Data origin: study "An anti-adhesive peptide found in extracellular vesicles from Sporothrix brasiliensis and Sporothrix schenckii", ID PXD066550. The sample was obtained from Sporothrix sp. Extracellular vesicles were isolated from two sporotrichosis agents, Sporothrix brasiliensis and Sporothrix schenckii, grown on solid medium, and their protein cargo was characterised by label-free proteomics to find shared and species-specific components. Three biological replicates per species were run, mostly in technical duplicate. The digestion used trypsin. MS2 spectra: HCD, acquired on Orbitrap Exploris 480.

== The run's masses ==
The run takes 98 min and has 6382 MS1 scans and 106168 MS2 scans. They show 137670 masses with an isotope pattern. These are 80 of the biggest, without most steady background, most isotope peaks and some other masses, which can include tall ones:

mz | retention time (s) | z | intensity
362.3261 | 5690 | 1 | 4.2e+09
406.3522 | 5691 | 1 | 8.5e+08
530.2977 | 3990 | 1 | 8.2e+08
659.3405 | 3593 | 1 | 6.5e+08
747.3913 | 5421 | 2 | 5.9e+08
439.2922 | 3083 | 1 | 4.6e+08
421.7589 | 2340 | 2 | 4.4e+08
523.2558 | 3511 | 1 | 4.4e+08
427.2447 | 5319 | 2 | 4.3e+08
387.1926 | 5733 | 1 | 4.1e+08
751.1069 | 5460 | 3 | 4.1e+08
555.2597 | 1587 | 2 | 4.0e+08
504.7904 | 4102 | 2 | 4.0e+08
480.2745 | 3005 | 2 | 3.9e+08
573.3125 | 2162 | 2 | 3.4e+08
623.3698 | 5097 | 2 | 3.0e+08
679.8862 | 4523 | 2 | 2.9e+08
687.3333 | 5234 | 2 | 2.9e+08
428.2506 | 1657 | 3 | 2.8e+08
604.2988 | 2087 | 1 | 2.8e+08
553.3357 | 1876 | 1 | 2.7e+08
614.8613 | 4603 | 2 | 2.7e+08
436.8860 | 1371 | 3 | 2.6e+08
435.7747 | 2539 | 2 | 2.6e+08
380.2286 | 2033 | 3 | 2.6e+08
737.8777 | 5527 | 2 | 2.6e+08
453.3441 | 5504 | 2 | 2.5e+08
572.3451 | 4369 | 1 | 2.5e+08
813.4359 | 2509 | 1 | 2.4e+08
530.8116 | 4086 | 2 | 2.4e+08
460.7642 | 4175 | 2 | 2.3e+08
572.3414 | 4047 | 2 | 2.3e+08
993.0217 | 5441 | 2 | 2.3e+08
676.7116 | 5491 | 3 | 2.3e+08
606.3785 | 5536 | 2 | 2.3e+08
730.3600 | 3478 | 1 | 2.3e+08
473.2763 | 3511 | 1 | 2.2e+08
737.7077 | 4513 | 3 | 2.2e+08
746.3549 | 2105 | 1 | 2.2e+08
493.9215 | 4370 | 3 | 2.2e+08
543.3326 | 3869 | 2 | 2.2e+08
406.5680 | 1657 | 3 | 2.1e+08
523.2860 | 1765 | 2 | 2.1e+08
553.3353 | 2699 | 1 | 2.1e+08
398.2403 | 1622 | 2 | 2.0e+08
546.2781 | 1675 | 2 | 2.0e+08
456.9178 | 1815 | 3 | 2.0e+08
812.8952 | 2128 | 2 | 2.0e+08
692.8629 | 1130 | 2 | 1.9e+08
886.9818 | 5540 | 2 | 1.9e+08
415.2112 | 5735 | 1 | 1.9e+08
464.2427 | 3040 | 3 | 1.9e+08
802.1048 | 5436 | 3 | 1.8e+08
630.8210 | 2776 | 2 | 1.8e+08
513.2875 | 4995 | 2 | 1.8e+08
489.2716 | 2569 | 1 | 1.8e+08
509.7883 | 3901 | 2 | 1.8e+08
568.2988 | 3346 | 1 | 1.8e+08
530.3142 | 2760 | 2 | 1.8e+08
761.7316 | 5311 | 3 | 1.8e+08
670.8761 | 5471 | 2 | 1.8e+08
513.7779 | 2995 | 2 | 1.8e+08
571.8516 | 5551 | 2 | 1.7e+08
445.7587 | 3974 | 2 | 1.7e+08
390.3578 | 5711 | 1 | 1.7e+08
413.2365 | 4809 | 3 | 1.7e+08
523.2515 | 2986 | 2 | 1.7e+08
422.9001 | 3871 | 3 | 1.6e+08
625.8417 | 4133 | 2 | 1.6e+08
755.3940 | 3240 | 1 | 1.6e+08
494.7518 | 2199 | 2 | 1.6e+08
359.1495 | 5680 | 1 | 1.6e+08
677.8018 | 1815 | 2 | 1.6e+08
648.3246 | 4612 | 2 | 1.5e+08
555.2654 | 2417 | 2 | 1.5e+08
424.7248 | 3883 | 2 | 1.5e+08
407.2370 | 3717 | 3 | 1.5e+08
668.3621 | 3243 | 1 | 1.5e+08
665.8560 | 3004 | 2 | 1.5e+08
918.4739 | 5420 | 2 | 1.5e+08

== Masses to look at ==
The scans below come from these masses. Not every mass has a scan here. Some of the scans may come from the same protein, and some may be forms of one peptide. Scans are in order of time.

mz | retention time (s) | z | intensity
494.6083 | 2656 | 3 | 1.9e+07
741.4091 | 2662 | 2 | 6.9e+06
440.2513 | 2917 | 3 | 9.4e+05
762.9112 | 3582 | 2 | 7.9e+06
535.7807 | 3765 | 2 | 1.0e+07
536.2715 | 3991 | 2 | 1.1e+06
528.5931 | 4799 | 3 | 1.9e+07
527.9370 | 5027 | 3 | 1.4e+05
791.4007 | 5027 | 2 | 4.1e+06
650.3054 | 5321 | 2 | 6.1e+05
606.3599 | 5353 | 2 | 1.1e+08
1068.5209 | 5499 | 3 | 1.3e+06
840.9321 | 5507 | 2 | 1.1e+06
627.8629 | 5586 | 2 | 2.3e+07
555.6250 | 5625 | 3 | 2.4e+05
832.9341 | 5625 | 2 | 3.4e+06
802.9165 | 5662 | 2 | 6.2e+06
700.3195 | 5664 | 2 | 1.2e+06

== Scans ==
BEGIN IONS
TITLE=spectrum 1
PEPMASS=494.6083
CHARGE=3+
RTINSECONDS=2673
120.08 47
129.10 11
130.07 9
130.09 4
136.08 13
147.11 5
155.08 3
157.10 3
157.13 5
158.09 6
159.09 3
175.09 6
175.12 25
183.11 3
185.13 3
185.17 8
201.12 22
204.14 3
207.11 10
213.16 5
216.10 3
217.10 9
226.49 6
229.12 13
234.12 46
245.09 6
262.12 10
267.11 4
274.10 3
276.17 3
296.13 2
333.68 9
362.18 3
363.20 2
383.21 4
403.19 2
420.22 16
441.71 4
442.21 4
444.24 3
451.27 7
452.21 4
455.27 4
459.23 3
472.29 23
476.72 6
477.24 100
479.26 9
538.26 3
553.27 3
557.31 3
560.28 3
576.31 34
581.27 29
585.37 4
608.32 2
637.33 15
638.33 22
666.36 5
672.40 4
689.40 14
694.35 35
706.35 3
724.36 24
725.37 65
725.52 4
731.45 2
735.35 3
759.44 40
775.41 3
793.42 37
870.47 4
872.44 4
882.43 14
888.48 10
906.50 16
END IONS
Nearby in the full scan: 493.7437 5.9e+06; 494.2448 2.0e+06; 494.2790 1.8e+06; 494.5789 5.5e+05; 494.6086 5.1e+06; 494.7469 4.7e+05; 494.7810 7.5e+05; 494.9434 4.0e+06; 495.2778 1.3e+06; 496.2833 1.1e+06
Possible sequences: {"SQVHEIVLVGGSTR": "99%"}
From: Hsp70 chaperone (SSA2, A0ABP0D5A6, Sporothrix epigloea)
Assigned peaks: 477.24 [y5] | 793.42 [b7] | 694.35 [b6] | 576.31 [y6] | 581.27 [b5] | 175.12 [y1] | 906.50 [b8] | 420.22 [y4] | 689.40 [y7] | 888.48 [b8-18] | 479.26 [int(VHEI)] | 451.27 [y9^2+] | 158.09 [y1-17] | 666.36 [a6] | 459.23 [y5-18] | 216.10 [b2] | 276.17 [y2] | 775.41 [b7-18] | 553.27 [a5] | 363.20 [y3] | 403.19 [y4-17]

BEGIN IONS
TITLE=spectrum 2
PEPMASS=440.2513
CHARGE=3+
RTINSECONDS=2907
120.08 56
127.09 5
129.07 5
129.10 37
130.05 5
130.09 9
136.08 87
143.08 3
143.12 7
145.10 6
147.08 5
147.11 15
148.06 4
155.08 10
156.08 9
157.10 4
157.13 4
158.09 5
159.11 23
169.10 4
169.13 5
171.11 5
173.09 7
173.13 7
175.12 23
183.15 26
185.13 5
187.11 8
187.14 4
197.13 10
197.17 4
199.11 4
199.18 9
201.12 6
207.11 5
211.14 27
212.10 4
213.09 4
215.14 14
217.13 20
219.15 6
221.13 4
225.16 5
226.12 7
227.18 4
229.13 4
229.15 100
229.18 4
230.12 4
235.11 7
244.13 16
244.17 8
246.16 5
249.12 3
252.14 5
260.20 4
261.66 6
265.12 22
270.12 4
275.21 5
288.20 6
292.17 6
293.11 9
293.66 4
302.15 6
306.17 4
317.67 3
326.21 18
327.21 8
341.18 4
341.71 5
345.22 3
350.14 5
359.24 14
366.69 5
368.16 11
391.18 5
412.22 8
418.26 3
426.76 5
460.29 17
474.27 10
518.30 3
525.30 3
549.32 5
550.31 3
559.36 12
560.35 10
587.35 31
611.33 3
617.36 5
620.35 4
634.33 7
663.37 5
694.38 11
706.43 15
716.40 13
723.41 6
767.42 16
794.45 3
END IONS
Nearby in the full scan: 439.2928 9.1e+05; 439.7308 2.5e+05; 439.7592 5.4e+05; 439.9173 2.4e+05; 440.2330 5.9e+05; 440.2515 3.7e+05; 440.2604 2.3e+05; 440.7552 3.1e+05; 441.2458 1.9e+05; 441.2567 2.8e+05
Possible sequences: {"PTAAAIAYGLDKK": "80%"}
From: Hsp70 chaperone (SSA2, A0ABP0D5A6, Sporothrix epigloea), if the peptide is right
Assigned peaks: 136.08 [Imm-Y] | 129.10 [y1-18] | 147.11 [y1] | 130.09 [y1-17] | 412.22 [b5] | 187.11 [y3-17^2+] | 723.41 [y6] | 171.11 [a2] | 252.14 [b3-18] | 275.21 [y2] | 199.11 [b2] | 341.18 [b4] | 525.30 [b6]

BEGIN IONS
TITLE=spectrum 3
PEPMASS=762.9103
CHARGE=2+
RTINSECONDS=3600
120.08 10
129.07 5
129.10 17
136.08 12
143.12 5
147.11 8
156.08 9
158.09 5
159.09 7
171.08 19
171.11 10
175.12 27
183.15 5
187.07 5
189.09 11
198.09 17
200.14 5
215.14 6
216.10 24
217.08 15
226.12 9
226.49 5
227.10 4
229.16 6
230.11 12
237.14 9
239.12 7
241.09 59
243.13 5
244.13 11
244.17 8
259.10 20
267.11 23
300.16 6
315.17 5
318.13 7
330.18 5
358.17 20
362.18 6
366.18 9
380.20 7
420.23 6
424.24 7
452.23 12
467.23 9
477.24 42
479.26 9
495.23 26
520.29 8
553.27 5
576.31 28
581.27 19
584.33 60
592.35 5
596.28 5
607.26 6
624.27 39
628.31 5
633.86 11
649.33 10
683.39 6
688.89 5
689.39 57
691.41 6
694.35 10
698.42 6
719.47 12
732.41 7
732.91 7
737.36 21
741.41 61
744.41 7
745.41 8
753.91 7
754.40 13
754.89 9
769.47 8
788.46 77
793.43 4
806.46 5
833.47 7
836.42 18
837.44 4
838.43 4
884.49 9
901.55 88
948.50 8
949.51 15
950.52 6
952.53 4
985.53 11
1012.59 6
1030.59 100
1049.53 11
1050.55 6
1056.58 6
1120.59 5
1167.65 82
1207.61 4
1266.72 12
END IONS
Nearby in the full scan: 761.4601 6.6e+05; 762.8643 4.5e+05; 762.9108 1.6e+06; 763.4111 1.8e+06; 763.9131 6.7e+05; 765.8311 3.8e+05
Compared with scan 1, this peptide measures about 43.00 Da heavier. Shared peaks include that scan's y1, y5, y6 and y7. Moved by the same mass: scan 1's b2 to 259.10, b5 to 624.27, b6 to 737.36, b7 to 836.42, b8 to 949.51.
Possible sequences: {"[Carbamyl]-SQVHEIVLVGGSTR": "85%"}
From: Hsp70 chaperone (SSA2, A0ABP0D5A6, Sporothrix epigloea)
Assigned peaks: 1030.59 [y10] | 901.55 [y9] | 1167.65 [y11] | 788.46 [y8] | 584.33 [y11^2+] | 241.09 [b2-18] | 689.39 [y7] | 477.24 [y5] | 624.27 [b5] | 576.31 [y6] | 175.12 [y1] | 495.23 [b4] | 267.11 [int(HE)] | 737.36 [b6] | 358.17 [b3] | 259.10 [b2] | 171.08 [int(ST-18)] | 836.42 [b7] | 949.51 [b8] | 754.40 [precursor-17^2+] | 1266.72 [y12] | 189.09 [int(ST)] | 633.86 [y12^2+] | 479.26 [int(VHEI)] | 467.23 [a4] | 237.14 [int(VH)] | 366.18 [int(VHE)] | 753.91 [precursor-18^2+] | 239.12 [int(HE-28)] | 215.14 [int(EI-28)] | 596.28 [a5] | 158.09 [y1-17] | 243.13 [int(EI)] | 330.18 [a3]

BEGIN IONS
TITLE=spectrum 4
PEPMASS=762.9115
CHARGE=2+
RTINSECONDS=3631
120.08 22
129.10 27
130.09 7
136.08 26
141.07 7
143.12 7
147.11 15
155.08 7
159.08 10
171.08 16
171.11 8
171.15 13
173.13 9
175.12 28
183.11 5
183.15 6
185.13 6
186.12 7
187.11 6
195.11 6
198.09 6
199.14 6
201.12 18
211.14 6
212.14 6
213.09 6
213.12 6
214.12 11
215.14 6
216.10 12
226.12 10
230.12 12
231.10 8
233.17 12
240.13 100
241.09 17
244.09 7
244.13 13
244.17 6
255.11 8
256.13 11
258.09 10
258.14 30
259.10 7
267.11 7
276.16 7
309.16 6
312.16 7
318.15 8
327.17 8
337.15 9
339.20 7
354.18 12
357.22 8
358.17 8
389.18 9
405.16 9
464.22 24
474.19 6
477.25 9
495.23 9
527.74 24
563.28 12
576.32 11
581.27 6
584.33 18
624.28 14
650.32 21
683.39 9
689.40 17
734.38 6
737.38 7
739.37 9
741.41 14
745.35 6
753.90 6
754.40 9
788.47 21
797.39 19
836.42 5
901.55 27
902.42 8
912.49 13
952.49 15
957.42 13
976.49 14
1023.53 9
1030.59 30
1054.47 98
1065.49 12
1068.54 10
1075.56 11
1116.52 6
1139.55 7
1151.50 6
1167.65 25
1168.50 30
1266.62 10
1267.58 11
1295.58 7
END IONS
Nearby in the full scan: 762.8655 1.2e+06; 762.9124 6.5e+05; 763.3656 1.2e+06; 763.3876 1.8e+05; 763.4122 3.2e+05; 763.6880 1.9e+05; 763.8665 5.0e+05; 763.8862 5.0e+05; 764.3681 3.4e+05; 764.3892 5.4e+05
The same precursor as scan 3. The peaks in common include that scan's y5, y6, y7, y8, y9, y10, y11 and y11^2+.
Possible sequences: {"[Carbamyl]-SQVHEIVLVGGSTR": "85%"}
From: Hsp70 chaperone (SSA2, A0ABP0D5A6, Sporothrix epigloea)
Assigned peaks: 1030.59 [y10] | 175.12 [y1] | 901.55 [y9] | 1167.65 [y11] | 788.47 [y8] | 584.33 [y11^2+] | 241.09 [b2-18] | 689.40 [y7] | 624.28 [b5] | 576.32 [y6] | 477.25 [y5] | 495.23 [b4] | 754.40 [precursor-17^2+] | 358.17 [b3] | 259.10 [b2] | 753.90 [precursor-18^2+] | 836.42 [b7]

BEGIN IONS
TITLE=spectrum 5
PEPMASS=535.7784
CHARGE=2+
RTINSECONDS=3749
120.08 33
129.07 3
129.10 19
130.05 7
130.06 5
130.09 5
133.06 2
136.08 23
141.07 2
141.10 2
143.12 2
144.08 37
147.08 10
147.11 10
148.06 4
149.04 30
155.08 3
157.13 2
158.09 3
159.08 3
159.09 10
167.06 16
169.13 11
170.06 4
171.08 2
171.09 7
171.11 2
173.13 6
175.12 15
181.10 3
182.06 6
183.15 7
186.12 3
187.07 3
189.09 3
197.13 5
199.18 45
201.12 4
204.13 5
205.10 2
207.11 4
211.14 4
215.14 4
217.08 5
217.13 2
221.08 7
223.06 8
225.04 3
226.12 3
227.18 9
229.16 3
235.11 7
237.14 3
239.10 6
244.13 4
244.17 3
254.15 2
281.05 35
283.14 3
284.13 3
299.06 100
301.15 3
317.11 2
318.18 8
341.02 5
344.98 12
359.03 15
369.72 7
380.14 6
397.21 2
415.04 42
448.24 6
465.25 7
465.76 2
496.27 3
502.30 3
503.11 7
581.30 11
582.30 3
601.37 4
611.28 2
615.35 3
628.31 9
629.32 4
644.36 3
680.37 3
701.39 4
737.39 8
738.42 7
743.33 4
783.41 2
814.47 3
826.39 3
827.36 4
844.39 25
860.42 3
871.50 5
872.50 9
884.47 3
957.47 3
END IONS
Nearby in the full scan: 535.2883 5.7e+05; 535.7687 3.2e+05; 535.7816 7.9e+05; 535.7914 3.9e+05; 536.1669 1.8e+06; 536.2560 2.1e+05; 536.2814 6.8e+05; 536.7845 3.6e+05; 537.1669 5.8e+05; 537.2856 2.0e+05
Possible sequences: {"LITDYFNGK": "99%"}
From: Hsp70 chaperone (SSA2, A0ABP0D5A6, Sporothrix epigloea)
Assigned peaks: 199.18 [a2] | 120.08 [Imm-F] | 844.39 [y7] | 136.08 [Imm-Y] | 129.10 [y1-18] | 147.11 [y1] | 227.18 [b2] | 628.31 [y5] | 318.18 [y3] | 465.25 [y4] | 380.14 [int(TDY)] | 204.13 [y2] | 130.09 [y1-17] | 743.33 [y6] | 827.36 [y7-17] | 186.12 [y2-18] | 957.47 [y8] | 301.15 [y3-17] | 611.28 [y5-17]

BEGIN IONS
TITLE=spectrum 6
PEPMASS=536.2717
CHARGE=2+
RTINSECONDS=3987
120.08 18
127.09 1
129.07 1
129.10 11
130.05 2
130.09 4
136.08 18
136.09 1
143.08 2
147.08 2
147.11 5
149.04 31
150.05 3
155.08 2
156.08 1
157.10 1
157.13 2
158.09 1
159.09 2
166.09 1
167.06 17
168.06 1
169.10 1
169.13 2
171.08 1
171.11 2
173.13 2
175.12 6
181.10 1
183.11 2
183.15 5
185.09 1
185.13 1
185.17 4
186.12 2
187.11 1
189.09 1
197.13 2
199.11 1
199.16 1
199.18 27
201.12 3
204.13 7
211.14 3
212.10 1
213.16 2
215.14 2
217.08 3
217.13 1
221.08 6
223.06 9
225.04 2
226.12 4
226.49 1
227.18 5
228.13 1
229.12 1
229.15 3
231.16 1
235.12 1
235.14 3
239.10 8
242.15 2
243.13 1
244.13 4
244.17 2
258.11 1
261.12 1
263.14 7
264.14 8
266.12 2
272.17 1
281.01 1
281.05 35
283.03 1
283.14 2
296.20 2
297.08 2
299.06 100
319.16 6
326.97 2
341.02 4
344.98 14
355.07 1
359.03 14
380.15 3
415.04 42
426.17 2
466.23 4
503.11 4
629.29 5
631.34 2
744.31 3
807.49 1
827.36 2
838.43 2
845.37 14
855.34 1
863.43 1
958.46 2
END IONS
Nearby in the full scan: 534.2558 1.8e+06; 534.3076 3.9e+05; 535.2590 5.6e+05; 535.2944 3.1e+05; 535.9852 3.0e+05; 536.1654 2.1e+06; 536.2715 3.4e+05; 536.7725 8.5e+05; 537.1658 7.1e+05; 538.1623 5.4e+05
Against scan 5, this peptide measures about 0.99 Da heavier. The peaks in common include that scan's b2, y1 and y2. Shifted by that mass: that scan's y3 to 319.16, y4 to 466.23, y5 to 629.29, y7 to 845.37, y8 to 958.46.
Possible sequences: {"LITDYFN[Deamidated]GK": "99%"}
From: Hsp70 chaperone (SSA2, A0ABP0D5A6, Sporothrix epigloea)
Assigned peaks: 199.18 [a2] | 136.08 [Imm-Y] | 120.08 [Imm-F] | 845.37 [y7] | 129.10 [y1-18] | 204.13 [y2] | 319.16 [y3] | 147.11 [y1] | 629.29 [y5] | 227.18 [b2] | 130.09 [y1-17] | 466.23 [y4] | 380.15 [int(TDY)] | 186.12 [y2-18] | 827.36 [y7-18] | 426.17 [int(DYF)] | 958.46 [y8] | 187.11 [y2-17]

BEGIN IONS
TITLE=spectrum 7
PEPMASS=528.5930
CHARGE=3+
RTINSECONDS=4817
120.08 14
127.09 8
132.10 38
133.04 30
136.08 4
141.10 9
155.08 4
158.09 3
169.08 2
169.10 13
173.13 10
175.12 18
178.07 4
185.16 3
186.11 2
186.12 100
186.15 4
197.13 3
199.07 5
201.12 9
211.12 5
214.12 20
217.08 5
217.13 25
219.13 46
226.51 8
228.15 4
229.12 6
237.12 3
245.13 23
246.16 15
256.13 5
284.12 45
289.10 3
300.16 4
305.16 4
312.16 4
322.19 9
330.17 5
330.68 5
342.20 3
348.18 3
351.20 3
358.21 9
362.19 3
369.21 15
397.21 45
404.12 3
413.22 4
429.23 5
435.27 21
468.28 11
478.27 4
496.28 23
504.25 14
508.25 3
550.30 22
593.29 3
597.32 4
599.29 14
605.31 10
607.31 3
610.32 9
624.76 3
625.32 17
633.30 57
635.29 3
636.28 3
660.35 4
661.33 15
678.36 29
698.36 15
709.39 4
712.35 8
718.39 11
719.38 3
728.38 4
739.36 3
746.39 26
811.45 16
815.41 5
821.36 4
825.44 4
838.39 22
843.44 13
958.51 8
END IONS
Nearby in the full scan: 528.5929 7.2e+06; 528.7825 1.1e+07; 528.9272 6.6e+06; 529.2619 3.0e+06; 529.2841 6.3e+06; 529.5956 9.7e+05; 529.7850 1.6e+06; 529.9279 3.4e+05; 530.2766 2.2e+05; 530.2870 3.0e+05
Possible sequences: {"ARFEELC[Carbamidomethyl]QDLFR": "99%"}
From: Hsp70 chaperone (SSA2, A0ABP0D5A6, Sporothrix epigloea)
Assigned peaks: 633.30 [b5] | 133.04 [Imm-C(cam)] | 678.36 [y5] | 746.39 [b6] | 550.30 [y4] | 838.39 [y6] | 435.27 [y3] | 175.12 [y1] | 661.33 [y5-17] | 120.08 [Imm-F] | 504.25 [b4] | 718.39 [a6] | 605.31 [a5] | 322.19 [y2] | 330.68 [y5-18^2+] | 211.12 [b2-17] | 228.15 [b2] | 728.38 [b6-18] | 660.35 [y5-18] | 821.36 [y6-17] | 305.16 [y2-17] | 404.12 [int(C[Carbamidomethyl]QD)] | 158.09 [y1-17]

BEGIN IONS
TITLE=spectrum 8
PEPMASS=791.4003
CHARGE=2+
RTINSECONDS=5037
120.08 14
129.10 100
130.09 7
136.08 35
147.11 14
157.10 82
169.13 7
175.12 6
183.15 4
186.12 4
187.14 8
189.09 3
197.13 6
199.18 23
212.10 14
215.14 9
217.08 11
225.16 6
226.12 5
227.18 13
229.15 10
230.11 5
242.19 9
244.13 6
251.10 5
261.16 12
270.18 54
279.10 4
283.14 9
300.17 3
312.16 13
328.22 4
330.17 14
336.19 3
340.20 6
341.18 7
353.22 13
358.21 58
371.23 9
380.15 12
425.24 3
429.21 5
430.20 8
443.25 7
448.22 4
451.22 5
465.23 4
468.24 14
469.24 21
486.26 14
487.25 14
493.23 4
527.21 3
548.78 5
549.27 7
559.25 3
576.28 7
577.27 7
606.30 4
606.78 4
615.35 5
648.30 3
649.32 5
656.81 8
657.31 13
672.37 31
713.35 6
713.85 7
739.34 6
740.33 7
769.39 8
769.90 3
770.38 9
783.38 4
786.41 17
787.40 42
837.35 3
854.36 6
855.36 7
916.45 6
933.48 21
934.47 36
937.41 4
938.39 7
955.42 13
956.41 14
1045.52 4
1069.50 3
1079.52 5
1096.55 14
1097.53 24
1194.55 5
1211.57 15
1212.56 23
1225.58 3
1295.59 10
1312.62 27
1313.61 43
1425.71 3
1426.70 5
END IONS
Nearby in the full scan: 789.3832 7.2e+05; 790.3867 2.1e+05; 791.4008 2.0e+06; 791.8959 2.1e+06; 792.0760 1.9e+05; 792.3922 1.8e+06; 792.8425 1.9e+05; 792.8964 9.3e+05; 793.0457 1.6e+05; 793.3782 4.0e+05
Possible sequences: {"[Carbamyl]-LITDYFNGKEPNK": "90%"}
From: Hsp70 chaperone (SSA2, A0ABP0D5A6, Sporothrix epigloea)
Assigned peaks: 129.10 [a1] | 157.10 [b1] | 358.21 [y3] | 270.18 [b2] | 136.08 [Imm-Y] | 672.37 [y6] | 1312.62 [y11] | 469.24 [y4-18] | 933.48 [y8] | 786.41 [y7] | 1211.57 [y10] | 487.25 [y4] | 468.24 [b4-18] | 212.10 [int(PN)] | 330.17 [int(ITD)] | 1096.55 [y9] | 120.08 [Imm-F] | 147.11 [y1] | 486.26 [b4] | 312.16 [int(ITD-18)] | 353.22 [b3-18] | 261.16 [y2] | 380.15 [int(TDY)] | 217.08 [int(TD)] | 1295.59 [y11-17] | 242.19 [a2] | 215.14 [int(IT)] | 371.23 [b3] | 769.39 [y7-17] | 656.81 [y11^2+] | 187.14 [int(IT-28)] | 341.18 [y3-17] | 130.09 [y1-17] | 713.85 [y12^2+ isotope] | 197.13 [int(IT-18)] | 916.45 [y8-17] | 244.13 [y2-17] | 340.20 [y3-18] | 713.35 [y12^2+] | 251.10 [int(DY-28)] | 548.78 [y9^2+] | 615.35 [y5] | 1194.55 [y10-17] | 429.21 [int(NGKE)] | 1079.52 [y9-17] | 649.32 [b5] | 493.23 [int(ITDY)] | 279.10 [int(DY)] | 186.12 [int(GK)] | 648.30 [y11-17^2+] | 1425.71 [y12] | 300.17 [int(NGK)] | 189.09 [int(TD-28)]

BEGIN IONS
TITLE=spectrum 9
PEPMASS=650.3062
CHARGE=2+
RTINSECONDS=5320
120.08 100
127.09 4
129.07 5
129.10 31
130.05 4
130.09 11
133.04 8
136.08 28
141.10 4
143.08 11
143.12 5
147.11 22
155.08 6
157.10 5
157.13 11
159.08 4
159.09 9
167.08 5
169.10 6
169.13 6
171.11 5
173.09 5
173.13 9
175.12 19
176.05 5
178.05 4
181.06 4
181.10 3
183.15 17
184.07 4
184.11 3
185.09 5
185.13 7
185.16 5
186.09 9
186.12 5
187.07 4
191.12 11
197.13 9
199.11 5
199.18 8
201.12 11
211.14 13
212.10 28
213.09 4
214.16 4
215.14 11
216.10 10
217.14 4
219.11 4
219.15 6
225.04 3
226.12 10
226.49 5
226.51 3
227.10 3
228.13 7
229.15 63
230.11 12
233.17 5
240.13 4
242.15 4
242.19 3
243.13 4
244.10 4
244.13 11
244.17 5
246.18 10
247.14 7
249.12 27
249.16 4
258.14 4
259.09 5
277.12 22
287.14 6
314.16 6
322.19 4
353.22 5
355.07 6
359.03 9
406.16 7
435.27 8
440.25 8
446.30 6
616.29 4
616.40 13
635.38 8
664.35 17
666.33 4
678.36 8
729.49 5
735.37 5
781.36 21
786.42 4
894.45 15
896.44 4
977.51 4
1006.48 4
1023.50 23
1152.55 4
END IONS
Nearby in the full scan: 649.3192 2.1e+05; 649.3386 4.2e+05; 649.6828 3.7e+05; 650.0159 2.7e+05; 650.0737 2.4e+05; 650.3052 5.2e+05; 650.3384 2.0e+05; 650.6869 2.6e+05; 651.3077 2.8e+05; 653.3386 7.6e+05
Relative to scan 7, the neutral mass is about 284.16 Da lighter. Recurring here: that scan's y1, y2, y3 and y5.
Possible sequences: {"FEELCQDLFR": "99%"}
From: Hsp70 chaperone (SSA2, A0ABP0D5A6, Sporothrix epigloea)
Assigned peaks: 120.08 [Imm-F] | 249.12 [a2] | 1023.50 [y8] | 277.12 [b2] | 781.36 [y6] | 175.12 [y1] | 894.45 [y7] | 435.27 [y3] | 678.36 [y5] | 406.16 [b3] | 1152.55 [y9] | 1006.48 [y8-17] | 322.19 [y2]

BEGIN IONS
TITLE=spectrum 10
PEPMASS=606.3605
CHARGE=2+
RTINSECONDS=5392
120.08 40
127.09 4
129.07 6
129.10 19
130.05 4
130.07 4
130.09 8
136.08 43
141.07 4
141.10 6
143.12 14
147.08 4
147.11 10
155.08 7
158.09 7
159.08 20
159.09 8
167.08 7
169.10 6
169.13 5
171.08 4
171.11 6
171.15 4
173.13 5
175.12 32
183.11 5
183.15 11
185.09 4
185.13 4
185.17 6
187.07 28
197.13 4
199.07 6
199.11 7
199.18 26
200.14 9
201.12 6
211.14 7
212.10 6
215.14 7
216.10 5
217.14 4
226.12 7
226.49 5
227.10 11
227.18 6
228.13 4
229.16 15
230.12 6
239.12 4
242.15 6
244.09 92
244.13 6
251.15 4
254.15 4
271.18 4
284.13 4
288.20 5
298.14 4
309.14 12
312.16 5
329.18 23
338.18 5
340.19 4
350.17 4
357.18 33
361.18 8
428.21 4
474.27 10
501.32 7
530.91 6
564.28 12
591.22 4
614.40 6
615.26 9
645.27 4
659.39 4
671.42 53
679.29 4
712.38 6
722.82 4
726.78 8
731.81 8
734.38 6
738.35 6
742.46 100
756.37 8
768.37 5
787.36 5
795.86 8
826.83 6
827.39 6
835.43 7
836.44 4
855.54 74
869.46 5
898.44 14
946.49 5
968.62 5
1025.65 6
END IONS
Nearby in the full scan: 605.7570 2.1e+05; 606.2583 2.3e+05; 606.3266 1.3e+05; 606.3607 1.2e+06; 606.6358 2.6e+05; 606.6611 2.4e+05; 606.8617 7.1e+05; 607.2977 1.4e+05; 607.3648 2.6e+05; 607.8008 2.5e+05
Possible sequences: {"DAGLIAGLNVLR": "50%", "DAGIIAGLNVLR": "50%"}
From: Hsp70 chaperone (SSA2, A0ABP0D5A6, Sporothrix epigloea)
Assigned peaks (best match): 742.46 [y7] | 244.09 [b3] | 855.54 [y8] | 671.42 [y6] | 357.18 [b4] | 175.12 [y1] | 187.07 [b2] | 199.18 [int(LI-28)] | 329.18 [a4] | 159.08 [a2] | 143.12 [int(GL-28)] | 200.14 [int(LN-28)] | 501.32 [y4] | 158.09 [y1-17] | 227.18 [int(LI)] | 171.11 [int(GL)] | 1025.65 [y10] | 242.15 [int(AGL)] | 129.07 [int(AG)] | 614.40 [y5] | 216.10 [a3] | 968.62 [y9] | 288.20 [y2] | 185.13 [int(IA)] | 228.13 [int(LN)] | 271.18 [y2-17]

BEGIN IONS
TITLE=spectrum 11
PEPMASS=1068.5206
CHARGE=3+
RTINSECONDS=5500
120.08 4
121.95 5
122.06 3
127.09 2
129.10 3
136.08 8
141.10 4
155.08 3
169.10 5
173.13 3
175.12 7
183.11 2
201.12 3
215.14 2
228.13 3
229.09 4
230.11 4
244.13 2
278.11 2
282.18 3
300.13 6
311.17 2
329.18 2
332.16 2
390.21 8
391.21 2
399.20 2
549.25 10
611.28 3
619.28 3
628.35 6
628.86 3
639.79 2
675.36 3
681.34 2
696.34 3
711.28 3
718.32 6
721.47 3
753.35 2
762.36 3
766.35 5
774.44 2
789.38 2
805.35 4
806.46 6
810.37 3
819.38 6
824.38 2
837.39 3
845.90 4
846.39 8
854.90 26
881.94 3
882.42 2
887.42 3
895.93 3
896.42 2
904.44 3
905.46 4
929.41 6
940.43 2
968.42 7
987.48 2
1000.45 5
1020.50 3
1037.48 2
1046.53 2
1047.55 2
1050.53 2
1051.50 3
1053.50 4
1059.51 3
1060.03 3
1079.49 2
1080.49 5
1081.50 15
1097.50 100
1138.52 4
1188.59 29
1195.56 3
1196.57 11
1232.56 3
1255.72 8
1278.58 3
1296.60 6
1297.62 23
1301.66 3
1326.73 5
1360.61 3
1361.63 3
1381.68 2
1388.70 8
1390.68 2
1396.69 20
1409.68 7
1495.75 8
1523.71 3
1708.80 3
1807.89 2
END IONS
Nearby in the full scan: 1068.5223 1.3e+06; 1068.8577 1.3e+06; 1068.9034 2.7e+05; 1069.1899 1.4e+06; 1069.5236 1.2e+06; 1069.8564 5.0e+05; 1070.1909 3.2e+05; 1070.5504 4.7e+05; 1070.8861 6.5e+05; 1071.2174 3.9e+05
Possible sequences: no reliable match

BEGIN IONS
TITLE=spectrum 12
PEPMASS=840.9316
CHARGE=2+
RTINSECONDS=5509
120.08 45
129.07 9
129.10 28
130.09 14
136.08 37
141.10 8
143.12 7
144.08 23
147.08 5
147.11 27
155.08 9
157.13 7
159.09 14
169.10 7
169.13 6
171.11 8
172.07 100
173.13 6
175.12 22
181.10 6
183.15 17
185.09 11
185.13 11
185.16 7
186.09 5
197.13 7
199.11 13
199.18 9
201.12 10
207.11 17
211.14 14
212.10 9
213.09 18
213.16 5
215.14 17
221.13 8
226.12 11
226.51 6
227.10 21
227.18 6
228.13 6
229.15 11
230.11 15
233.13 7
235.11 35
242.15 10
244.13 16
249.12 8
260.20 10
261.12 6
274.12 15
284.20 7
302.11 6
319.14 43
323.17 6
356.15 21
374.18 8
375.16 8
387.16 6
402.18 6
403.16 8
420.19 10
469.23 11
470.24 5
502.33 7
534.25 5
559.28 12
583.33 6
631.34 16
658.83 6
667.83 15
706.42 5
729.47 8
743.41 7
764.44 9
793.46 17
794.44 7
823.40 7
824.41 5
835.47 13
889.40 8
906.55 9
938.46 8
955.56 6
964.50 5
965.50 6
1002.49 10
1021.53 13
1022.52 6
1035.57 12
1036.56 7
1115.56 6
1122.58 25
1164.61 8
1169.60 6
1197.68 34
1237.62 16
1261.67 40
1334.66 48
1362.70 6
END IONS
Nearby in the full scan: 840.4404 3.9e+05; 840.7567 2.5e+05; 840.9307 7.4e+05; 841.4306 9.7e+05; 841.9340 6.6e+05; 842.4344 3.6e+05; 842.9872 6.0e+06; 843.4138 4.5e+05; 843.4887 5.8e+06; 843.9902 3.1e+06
Possible sequences: {"[Carbamyl]-QFTPEEISSM[Oxidation]VLIK": "90%"}
From: Hsp70 chaperone (SSA2, A0ABP0D5A6, Sporothrix epigloea)
Assigned peaks: 172.07 [b1] | 120.08 [Imm-F] | 319.14 [b2] | 1261.67 [y11] | 1197.68 [y11-64] | 129.10 [y1-18] | 147.11 [y1] | 144.08 [a1] | 356.15 [int(PEE)] | 793.46 [y7] | 631.34 [y11^2+] | 130.09 [y1-17] | 1035.57 [y9] | 469.23 [int(PEEI)] | 260.20 [y2] | 420.19 [b3] | 403.16 [b3-17] | 1164.61 [y10] | 302.11 [b2-17] | 1362.70 [y12] | 402.18 [b3-18] | 706.42 [y6]

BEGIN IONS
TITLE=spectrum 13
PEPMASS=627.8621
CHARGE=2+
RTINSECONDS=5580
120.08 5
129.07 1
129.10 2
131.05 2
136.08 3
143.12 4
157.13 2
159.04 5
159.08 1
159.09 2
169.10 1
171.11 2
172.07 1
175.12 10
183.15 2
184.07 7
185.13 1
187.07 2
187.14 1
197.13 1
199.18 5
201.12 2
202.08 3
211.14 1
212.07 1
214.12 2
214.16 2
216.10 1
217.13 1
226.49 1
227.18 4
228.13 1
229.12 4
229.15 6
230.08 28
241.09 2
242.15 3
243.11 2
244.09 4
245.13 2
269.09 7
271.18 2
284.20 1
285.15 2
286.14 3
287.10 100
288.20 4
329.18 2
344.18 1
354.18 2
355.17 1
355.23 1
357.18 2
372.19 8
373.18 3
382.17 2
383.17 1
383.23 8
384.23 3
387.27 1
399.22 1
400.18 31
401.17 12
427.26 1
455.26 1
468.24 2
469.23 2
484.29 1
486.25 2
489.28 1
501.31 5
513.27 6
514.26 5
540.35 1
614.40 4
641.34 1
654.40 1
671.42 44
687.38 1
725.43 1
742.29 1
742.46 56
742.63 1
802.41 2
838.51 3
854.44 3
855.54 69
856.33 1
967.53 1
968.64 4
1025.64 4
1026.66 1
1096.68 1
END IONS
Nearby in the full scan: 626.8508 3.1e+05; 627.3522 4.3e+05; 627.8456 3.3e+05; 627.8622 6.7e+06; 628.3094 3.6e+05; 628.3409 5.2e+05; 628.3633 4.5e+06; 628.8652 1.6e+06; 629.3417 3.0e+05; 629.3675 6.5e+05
Possible sequences: {"[Carbamyl]-DAGLIAGLNVLR": "45%", "[Carbamyl]-DAGIIAGLNVLR": "45%"}
From: Hsp70 chaperone (SSA2, A0ABP0D5A6, Sporothrix epigloea)
Assigned peaks (best match): 287.10 [b3] | 855.54 [y8] | 742.46 [y7] | 671.42 [y6] | 400.18 [b4] | 230.08 [b2] | 175.12 [y1] | 372.19 [a4] | 269.09 [b3-18] | 513.27 [b5] | 501.31 [y4] | 199.18 [int(LI-28)] | 159.04 [b1] | 227.18 [int(LI)] | 1025.64 [y10] | 143.12 [int(GL-28)] | 614.40 [y5] | 288.20 [y2] | 202.08 [a2] | 242.15 [int(AGL)] | 384.23 [int(GLNV)] | 838.51 [y8-17] | 214.12 [int(NV)] | 382.17 [b4-18] | 131.05 [a1] | 157.13 [int(IA-28)] | 285.15 [int(GLN)] | 171.11 [int(GL)] | 271.18 [y2-17] | 1096.68 [y11] | 185.13 [int(IA)] | 484.29 [y4-17] | 284.20 [int(GLI)] | 228.13 [int(LN)] | 387.27 [y3] | 129.07 [int(AG)] | 654.40 [y6-17] | 355.23 [int(AGLI)] | 212.07 [b2-18] | 725.43 [y7-17]

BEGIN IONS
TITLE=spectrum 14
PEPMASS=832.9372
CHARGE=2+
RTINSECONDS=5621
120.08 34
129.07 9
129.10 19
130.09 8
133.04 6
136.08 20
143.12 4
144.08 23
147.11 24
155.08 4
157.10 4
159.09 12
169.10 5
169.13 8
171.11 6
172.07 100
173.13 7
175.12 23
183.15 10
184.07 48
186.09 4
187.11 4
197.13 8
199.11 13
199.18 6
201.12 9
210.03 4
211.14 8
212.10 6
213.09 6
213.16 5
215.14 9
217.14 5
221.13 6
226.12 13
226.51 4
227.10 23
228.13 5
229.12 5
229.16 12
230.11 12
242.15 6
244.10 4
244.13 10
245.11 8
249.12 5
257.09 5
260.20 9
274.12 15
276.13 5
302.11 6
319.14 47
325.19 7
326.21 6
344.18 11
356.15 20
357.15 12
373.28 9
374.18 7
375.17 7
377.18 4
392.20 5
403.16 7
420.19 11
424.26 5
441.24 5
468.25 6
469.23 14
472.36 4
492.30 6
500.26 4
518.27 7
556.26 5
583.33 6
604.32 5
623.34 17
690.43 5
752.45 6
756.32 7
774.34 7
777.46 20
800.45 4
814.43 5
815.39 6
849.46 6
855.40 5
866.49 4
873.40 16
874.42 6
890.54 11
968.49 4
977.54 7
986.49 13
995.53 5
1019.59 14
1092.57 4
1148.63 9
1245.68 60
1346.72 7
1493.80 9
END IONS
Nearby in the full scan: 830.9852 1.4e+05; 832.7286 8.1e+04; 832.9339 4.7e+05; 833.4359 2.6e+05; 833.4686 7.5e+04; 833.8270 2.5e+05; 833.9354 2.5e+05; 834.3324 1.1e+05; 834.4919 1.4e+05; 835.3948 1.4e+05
Relative to scan 12, the neutral mass is about 15.99 Da lighter. The peaks in common include scan 12's b1, b2, b3, y1 and y2. Moved by the same mass, divided by the ion's charge: that scan's y7 to 777.46, y9 to 1019.59, y10 to 1148.63, y11 to 1245.68, y11^2+ to 623.34.
Possible sequences: {"[Carbamyl]-QFTPEEISSMVLIK": "90%"}
From: Hsp70 chaperone (SSA2, A0ABP0D5A6, Sporothrix epigloea)
Assigned peaks: 172.07 [b1] | 1245.68 [y11] | 319.14 [b2] | 120.08 [Imm-F] | 147.11 [y1] | 144.08 [a1] | 227.10 [int(PE)] | 356.15 [int(PEE)] | 777.46 [y7] | 129.10 [y1-18] | 623.34 [y11^2+] | 1019.59 [y9] | 469.23 [int(PEEI)] | 199.11 [int(TP)] | 420.19 [b3] | 890.54 [y8] | 373.28 [y3] | 1148.63 [y10] | 260.20 [y2] | 1493.80 [y13] | 201.12 [int(IS)] | 130.09 [y1-17] | 403.16 [b3-17] | 173.13 [int(IS-28)] | 1346.72 [y12] | 171.11 [int(TP-28)] | 221.13 [int(FT-28)] | 302.11 [b2-17] | 556.26 [int(PEEIS)] | 249.12 [int(FT)] | 392.20 [a3] | 213.16 [int(VL)]

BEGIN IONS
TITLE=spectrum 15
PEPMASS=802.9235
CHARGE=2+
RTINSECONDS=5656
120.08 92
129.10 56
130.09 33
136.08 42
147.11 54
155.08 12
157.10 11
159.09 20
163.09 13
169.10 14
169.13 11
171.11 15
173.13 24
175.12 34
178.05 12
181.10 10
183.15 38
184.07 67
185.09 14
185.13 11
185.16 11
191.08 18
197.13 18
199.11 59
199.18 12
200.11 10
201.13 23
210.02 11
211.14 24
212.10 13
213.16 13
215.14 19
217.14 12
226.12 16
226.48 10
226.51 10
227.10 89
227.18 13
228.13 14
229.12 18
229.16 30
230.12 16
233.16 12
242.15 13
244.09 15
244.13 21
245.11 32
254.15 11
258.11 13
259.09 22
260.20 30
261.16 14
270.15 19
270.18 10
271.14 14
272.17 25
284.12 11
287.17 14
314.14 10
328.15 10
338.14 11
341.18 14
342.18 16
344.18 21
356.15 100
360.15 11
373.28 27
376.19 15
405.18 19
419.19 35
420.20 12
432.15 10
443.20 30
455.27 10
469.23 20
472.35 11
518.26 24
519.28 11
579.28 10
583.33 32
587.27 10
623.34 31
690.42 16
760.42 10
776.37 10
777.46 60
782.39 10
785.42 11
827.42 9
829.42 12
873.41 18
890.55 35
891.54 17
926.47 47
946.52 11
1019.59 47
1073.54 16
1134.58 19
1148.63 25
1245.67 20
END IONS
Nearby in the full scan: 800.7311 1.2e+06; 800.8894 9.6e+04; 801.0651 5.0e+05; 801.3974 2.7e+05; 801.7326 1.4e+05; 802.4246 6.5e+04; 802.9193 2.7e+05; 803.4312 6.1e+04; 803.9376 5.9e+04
Relative to scan 14, this peptide measures about 60.03 Da lighter. The peaks in common include scan 14's y2, y3, y7, y8, y9, y10, y11 and y11^2+. Moved by the same mass: that scan's b3 to 360.15.
Possible sequences: {"[Gln->pyro-Glu]-QFTPEEISSMVLIK": "90%"}
From: Hsp70 chaperone (SSA2, A0ABP0D5A6, Sporothrix epigloea)
Assigned peaks: 356.15 [int(PEE)] | 120.08 [Imm-F] | 777.46 [y7] | 129.10 [y1-18] | 147.11 [y1] | 1019.59 [y9] | 890.55 [y8] | 130.09 [y1-17] | 623.34 [y11^2+] | 260.20 [y2] | 373.28 [y3] | 1148.63 [y10] | 1245.67 [y11] | 469.23 [int(PEEI)] | 405.18 [int(SSMV)] | 690.42 [y6] | 472.35 [y4] | 360.15 [b3] | 328.15 [int(TPE)] | 760.42 [y7-17]

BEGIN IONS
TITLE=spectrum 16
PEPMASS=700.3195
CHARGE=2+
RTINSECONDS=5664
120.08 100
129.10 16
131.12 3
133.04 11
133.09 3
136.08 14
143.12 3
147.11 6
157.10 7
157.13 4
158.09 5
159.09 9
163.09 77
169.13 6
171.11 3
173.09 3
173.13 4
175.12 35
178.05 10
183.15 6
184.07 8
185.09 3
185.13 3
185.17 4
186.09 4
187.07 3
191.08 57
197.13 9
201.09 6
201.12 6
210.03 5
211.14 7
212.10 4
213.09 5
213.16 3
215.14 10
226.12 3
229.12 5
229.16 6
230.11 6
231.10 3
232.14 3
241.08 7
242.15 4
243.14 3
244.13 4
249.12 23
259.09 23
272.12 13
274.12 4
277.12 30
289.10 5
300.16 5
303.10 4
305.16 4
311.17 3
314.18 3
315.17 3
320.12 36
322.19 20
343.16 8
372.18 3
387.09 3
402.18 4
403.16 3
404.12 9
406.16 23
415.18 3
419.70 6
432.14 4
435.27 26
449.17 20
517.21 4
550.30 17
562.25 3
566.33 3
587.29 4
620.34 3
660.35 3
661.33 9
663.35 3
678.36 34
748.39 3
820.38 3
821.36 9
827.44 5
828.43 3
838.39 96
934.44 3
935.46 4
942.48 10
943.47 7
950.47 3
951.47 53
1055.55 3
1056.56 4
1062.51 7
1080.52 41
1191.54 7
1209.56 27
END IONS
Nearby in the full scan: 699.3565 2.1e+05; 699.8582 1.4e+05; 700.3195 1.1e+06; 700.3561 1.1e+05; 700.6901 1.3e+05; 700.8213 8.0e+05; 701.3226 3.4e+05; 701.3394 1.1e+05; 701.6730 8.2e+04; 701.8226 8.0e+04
Relative to scan 9, this peptide measures about 100.03 Da heavier. The peaks in common include that scan's y1, y2, y3 and y5.
Possible sequences: {"[Carbamyl]-FEELC[Carbamidomethyl]QDLFR": "80%"}
From: Hsp70 chaperone (SSA2, A0ABP0D5A6, Sporothrix epigloea), if the peptide is right
Assigned peaks: 120.08 [Imm-F] | 838.39 [y6] | 163.09 [a1] | 191.08 [b1] | 951.47 [y7] | 1080.52 [y8] | 320.12 [b2] | 175.12 [y1] | 678.36 [y5] | 1209.56 [y9] | 435.27 [y3] | 259.09 [int(EE)] | 322.19 [y2] | 449.17 [b3] | 550.30 [y4] | 133.04 [Imm-C(cam)] | 215.14 [int(EL-28)] | 404.12 [int(C[Carbamidomethyl]QD)] | 661.33 [y5-17] | 821.36 [y6-17] | 1062.51 [y8-18] | 1191.54 [y9-18] | 241.08 [int(EE-18)] | 201.12 [int(DL-28)] | 419.70 [y6^2+] | 158.09 [y1-17] | 289.10 [int(C[Carbamidomethyl]Q)] | 229.12 [int(DL)] | 517.21 [int(LC[Carbamidomethyl]QD)] | 274.12 [int(LC[Carbamidomethyl])] | 305.16 [y2-17] | 402.18 [int(LC[Carbamidomethyl]Q)] | 372.18 [int(EEL)] | 660.35 [y5-18] | 562.25 [b4] | 820.38 [y6-18] | 243.14 [int(EL)] | 934.44 [y7-17] | 231.10 [int(EE-28)]

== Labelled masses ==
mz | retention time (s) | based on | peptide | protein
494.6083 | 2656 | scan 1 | SQVHEIVLVGGSTR | SSA2
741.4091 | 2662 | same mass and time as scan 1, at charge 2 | SQVHEIVLVGGSTR | SSA2
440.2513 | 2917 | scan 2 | PTAAAIAYGLDKK (uncertain) | SSA2, if the peptide is right
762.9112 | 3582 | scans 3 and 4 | [Carbamyl]-SQVHEIVLVGGSTR | SSA2
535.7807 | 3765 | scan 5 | LITDYFNGK | SSA2
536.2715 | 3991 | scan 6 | LITDYFN[Deamidated]GK | SSA2
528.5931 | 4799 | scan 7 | ARFEELC[Carbamidomethyl]QDLFR | SSA2
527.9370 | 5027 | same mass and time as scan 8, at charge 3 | [Carbamyl]-LITDYFNGKEPNK | SSA2
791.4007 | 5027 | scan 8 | [Carbamyl]-LITDYFNGKEPNK | SSA2
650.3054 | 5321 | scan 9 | FEELCQDLFR | SSA2
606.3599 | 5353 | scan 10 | DAGLIAGLNVLR (I or L uncertain) | SSA2
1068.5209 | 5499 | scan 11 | unknown | -
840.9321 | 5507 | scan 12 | [Carbamyl]-QFTPEEISSM[Oxidation]VLIK | SSA2
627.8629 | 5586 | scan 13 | [Carbamyl]-DAGLIAGLNVLR (I or L uncertain) | SSA2
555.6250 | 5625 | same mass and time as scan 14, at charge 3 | [Carbamyl]-QFTPEEISSMVLIK | SSA2
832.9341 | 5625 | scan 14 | [Carbamyl]-QFTPEEISSMVLIK | SSA2
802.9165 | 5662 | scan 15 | [Gln->pyro-Glu]-QFTPEEISSMVLIK | SSA2
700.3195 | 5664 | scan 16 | [Carbamyl]-FEELC[Carbamidomethyl]QDLFR (uncertain) | SSA2, if the peptide is right

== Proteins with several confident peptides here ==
- Scans 1, 3, 4, 5, 6, 7, 8, 9, 10, 12, 13, 14 and 15: 7 peptides of Hsp70 chaperone (SSA2, A0ABP0D5A6, Sporothrix epigloea). These scans cover residues 111-124, 158-169, 298-309, 327-340 and 347-359 of its 646 residues. Scans 2 and 16 may belong here too.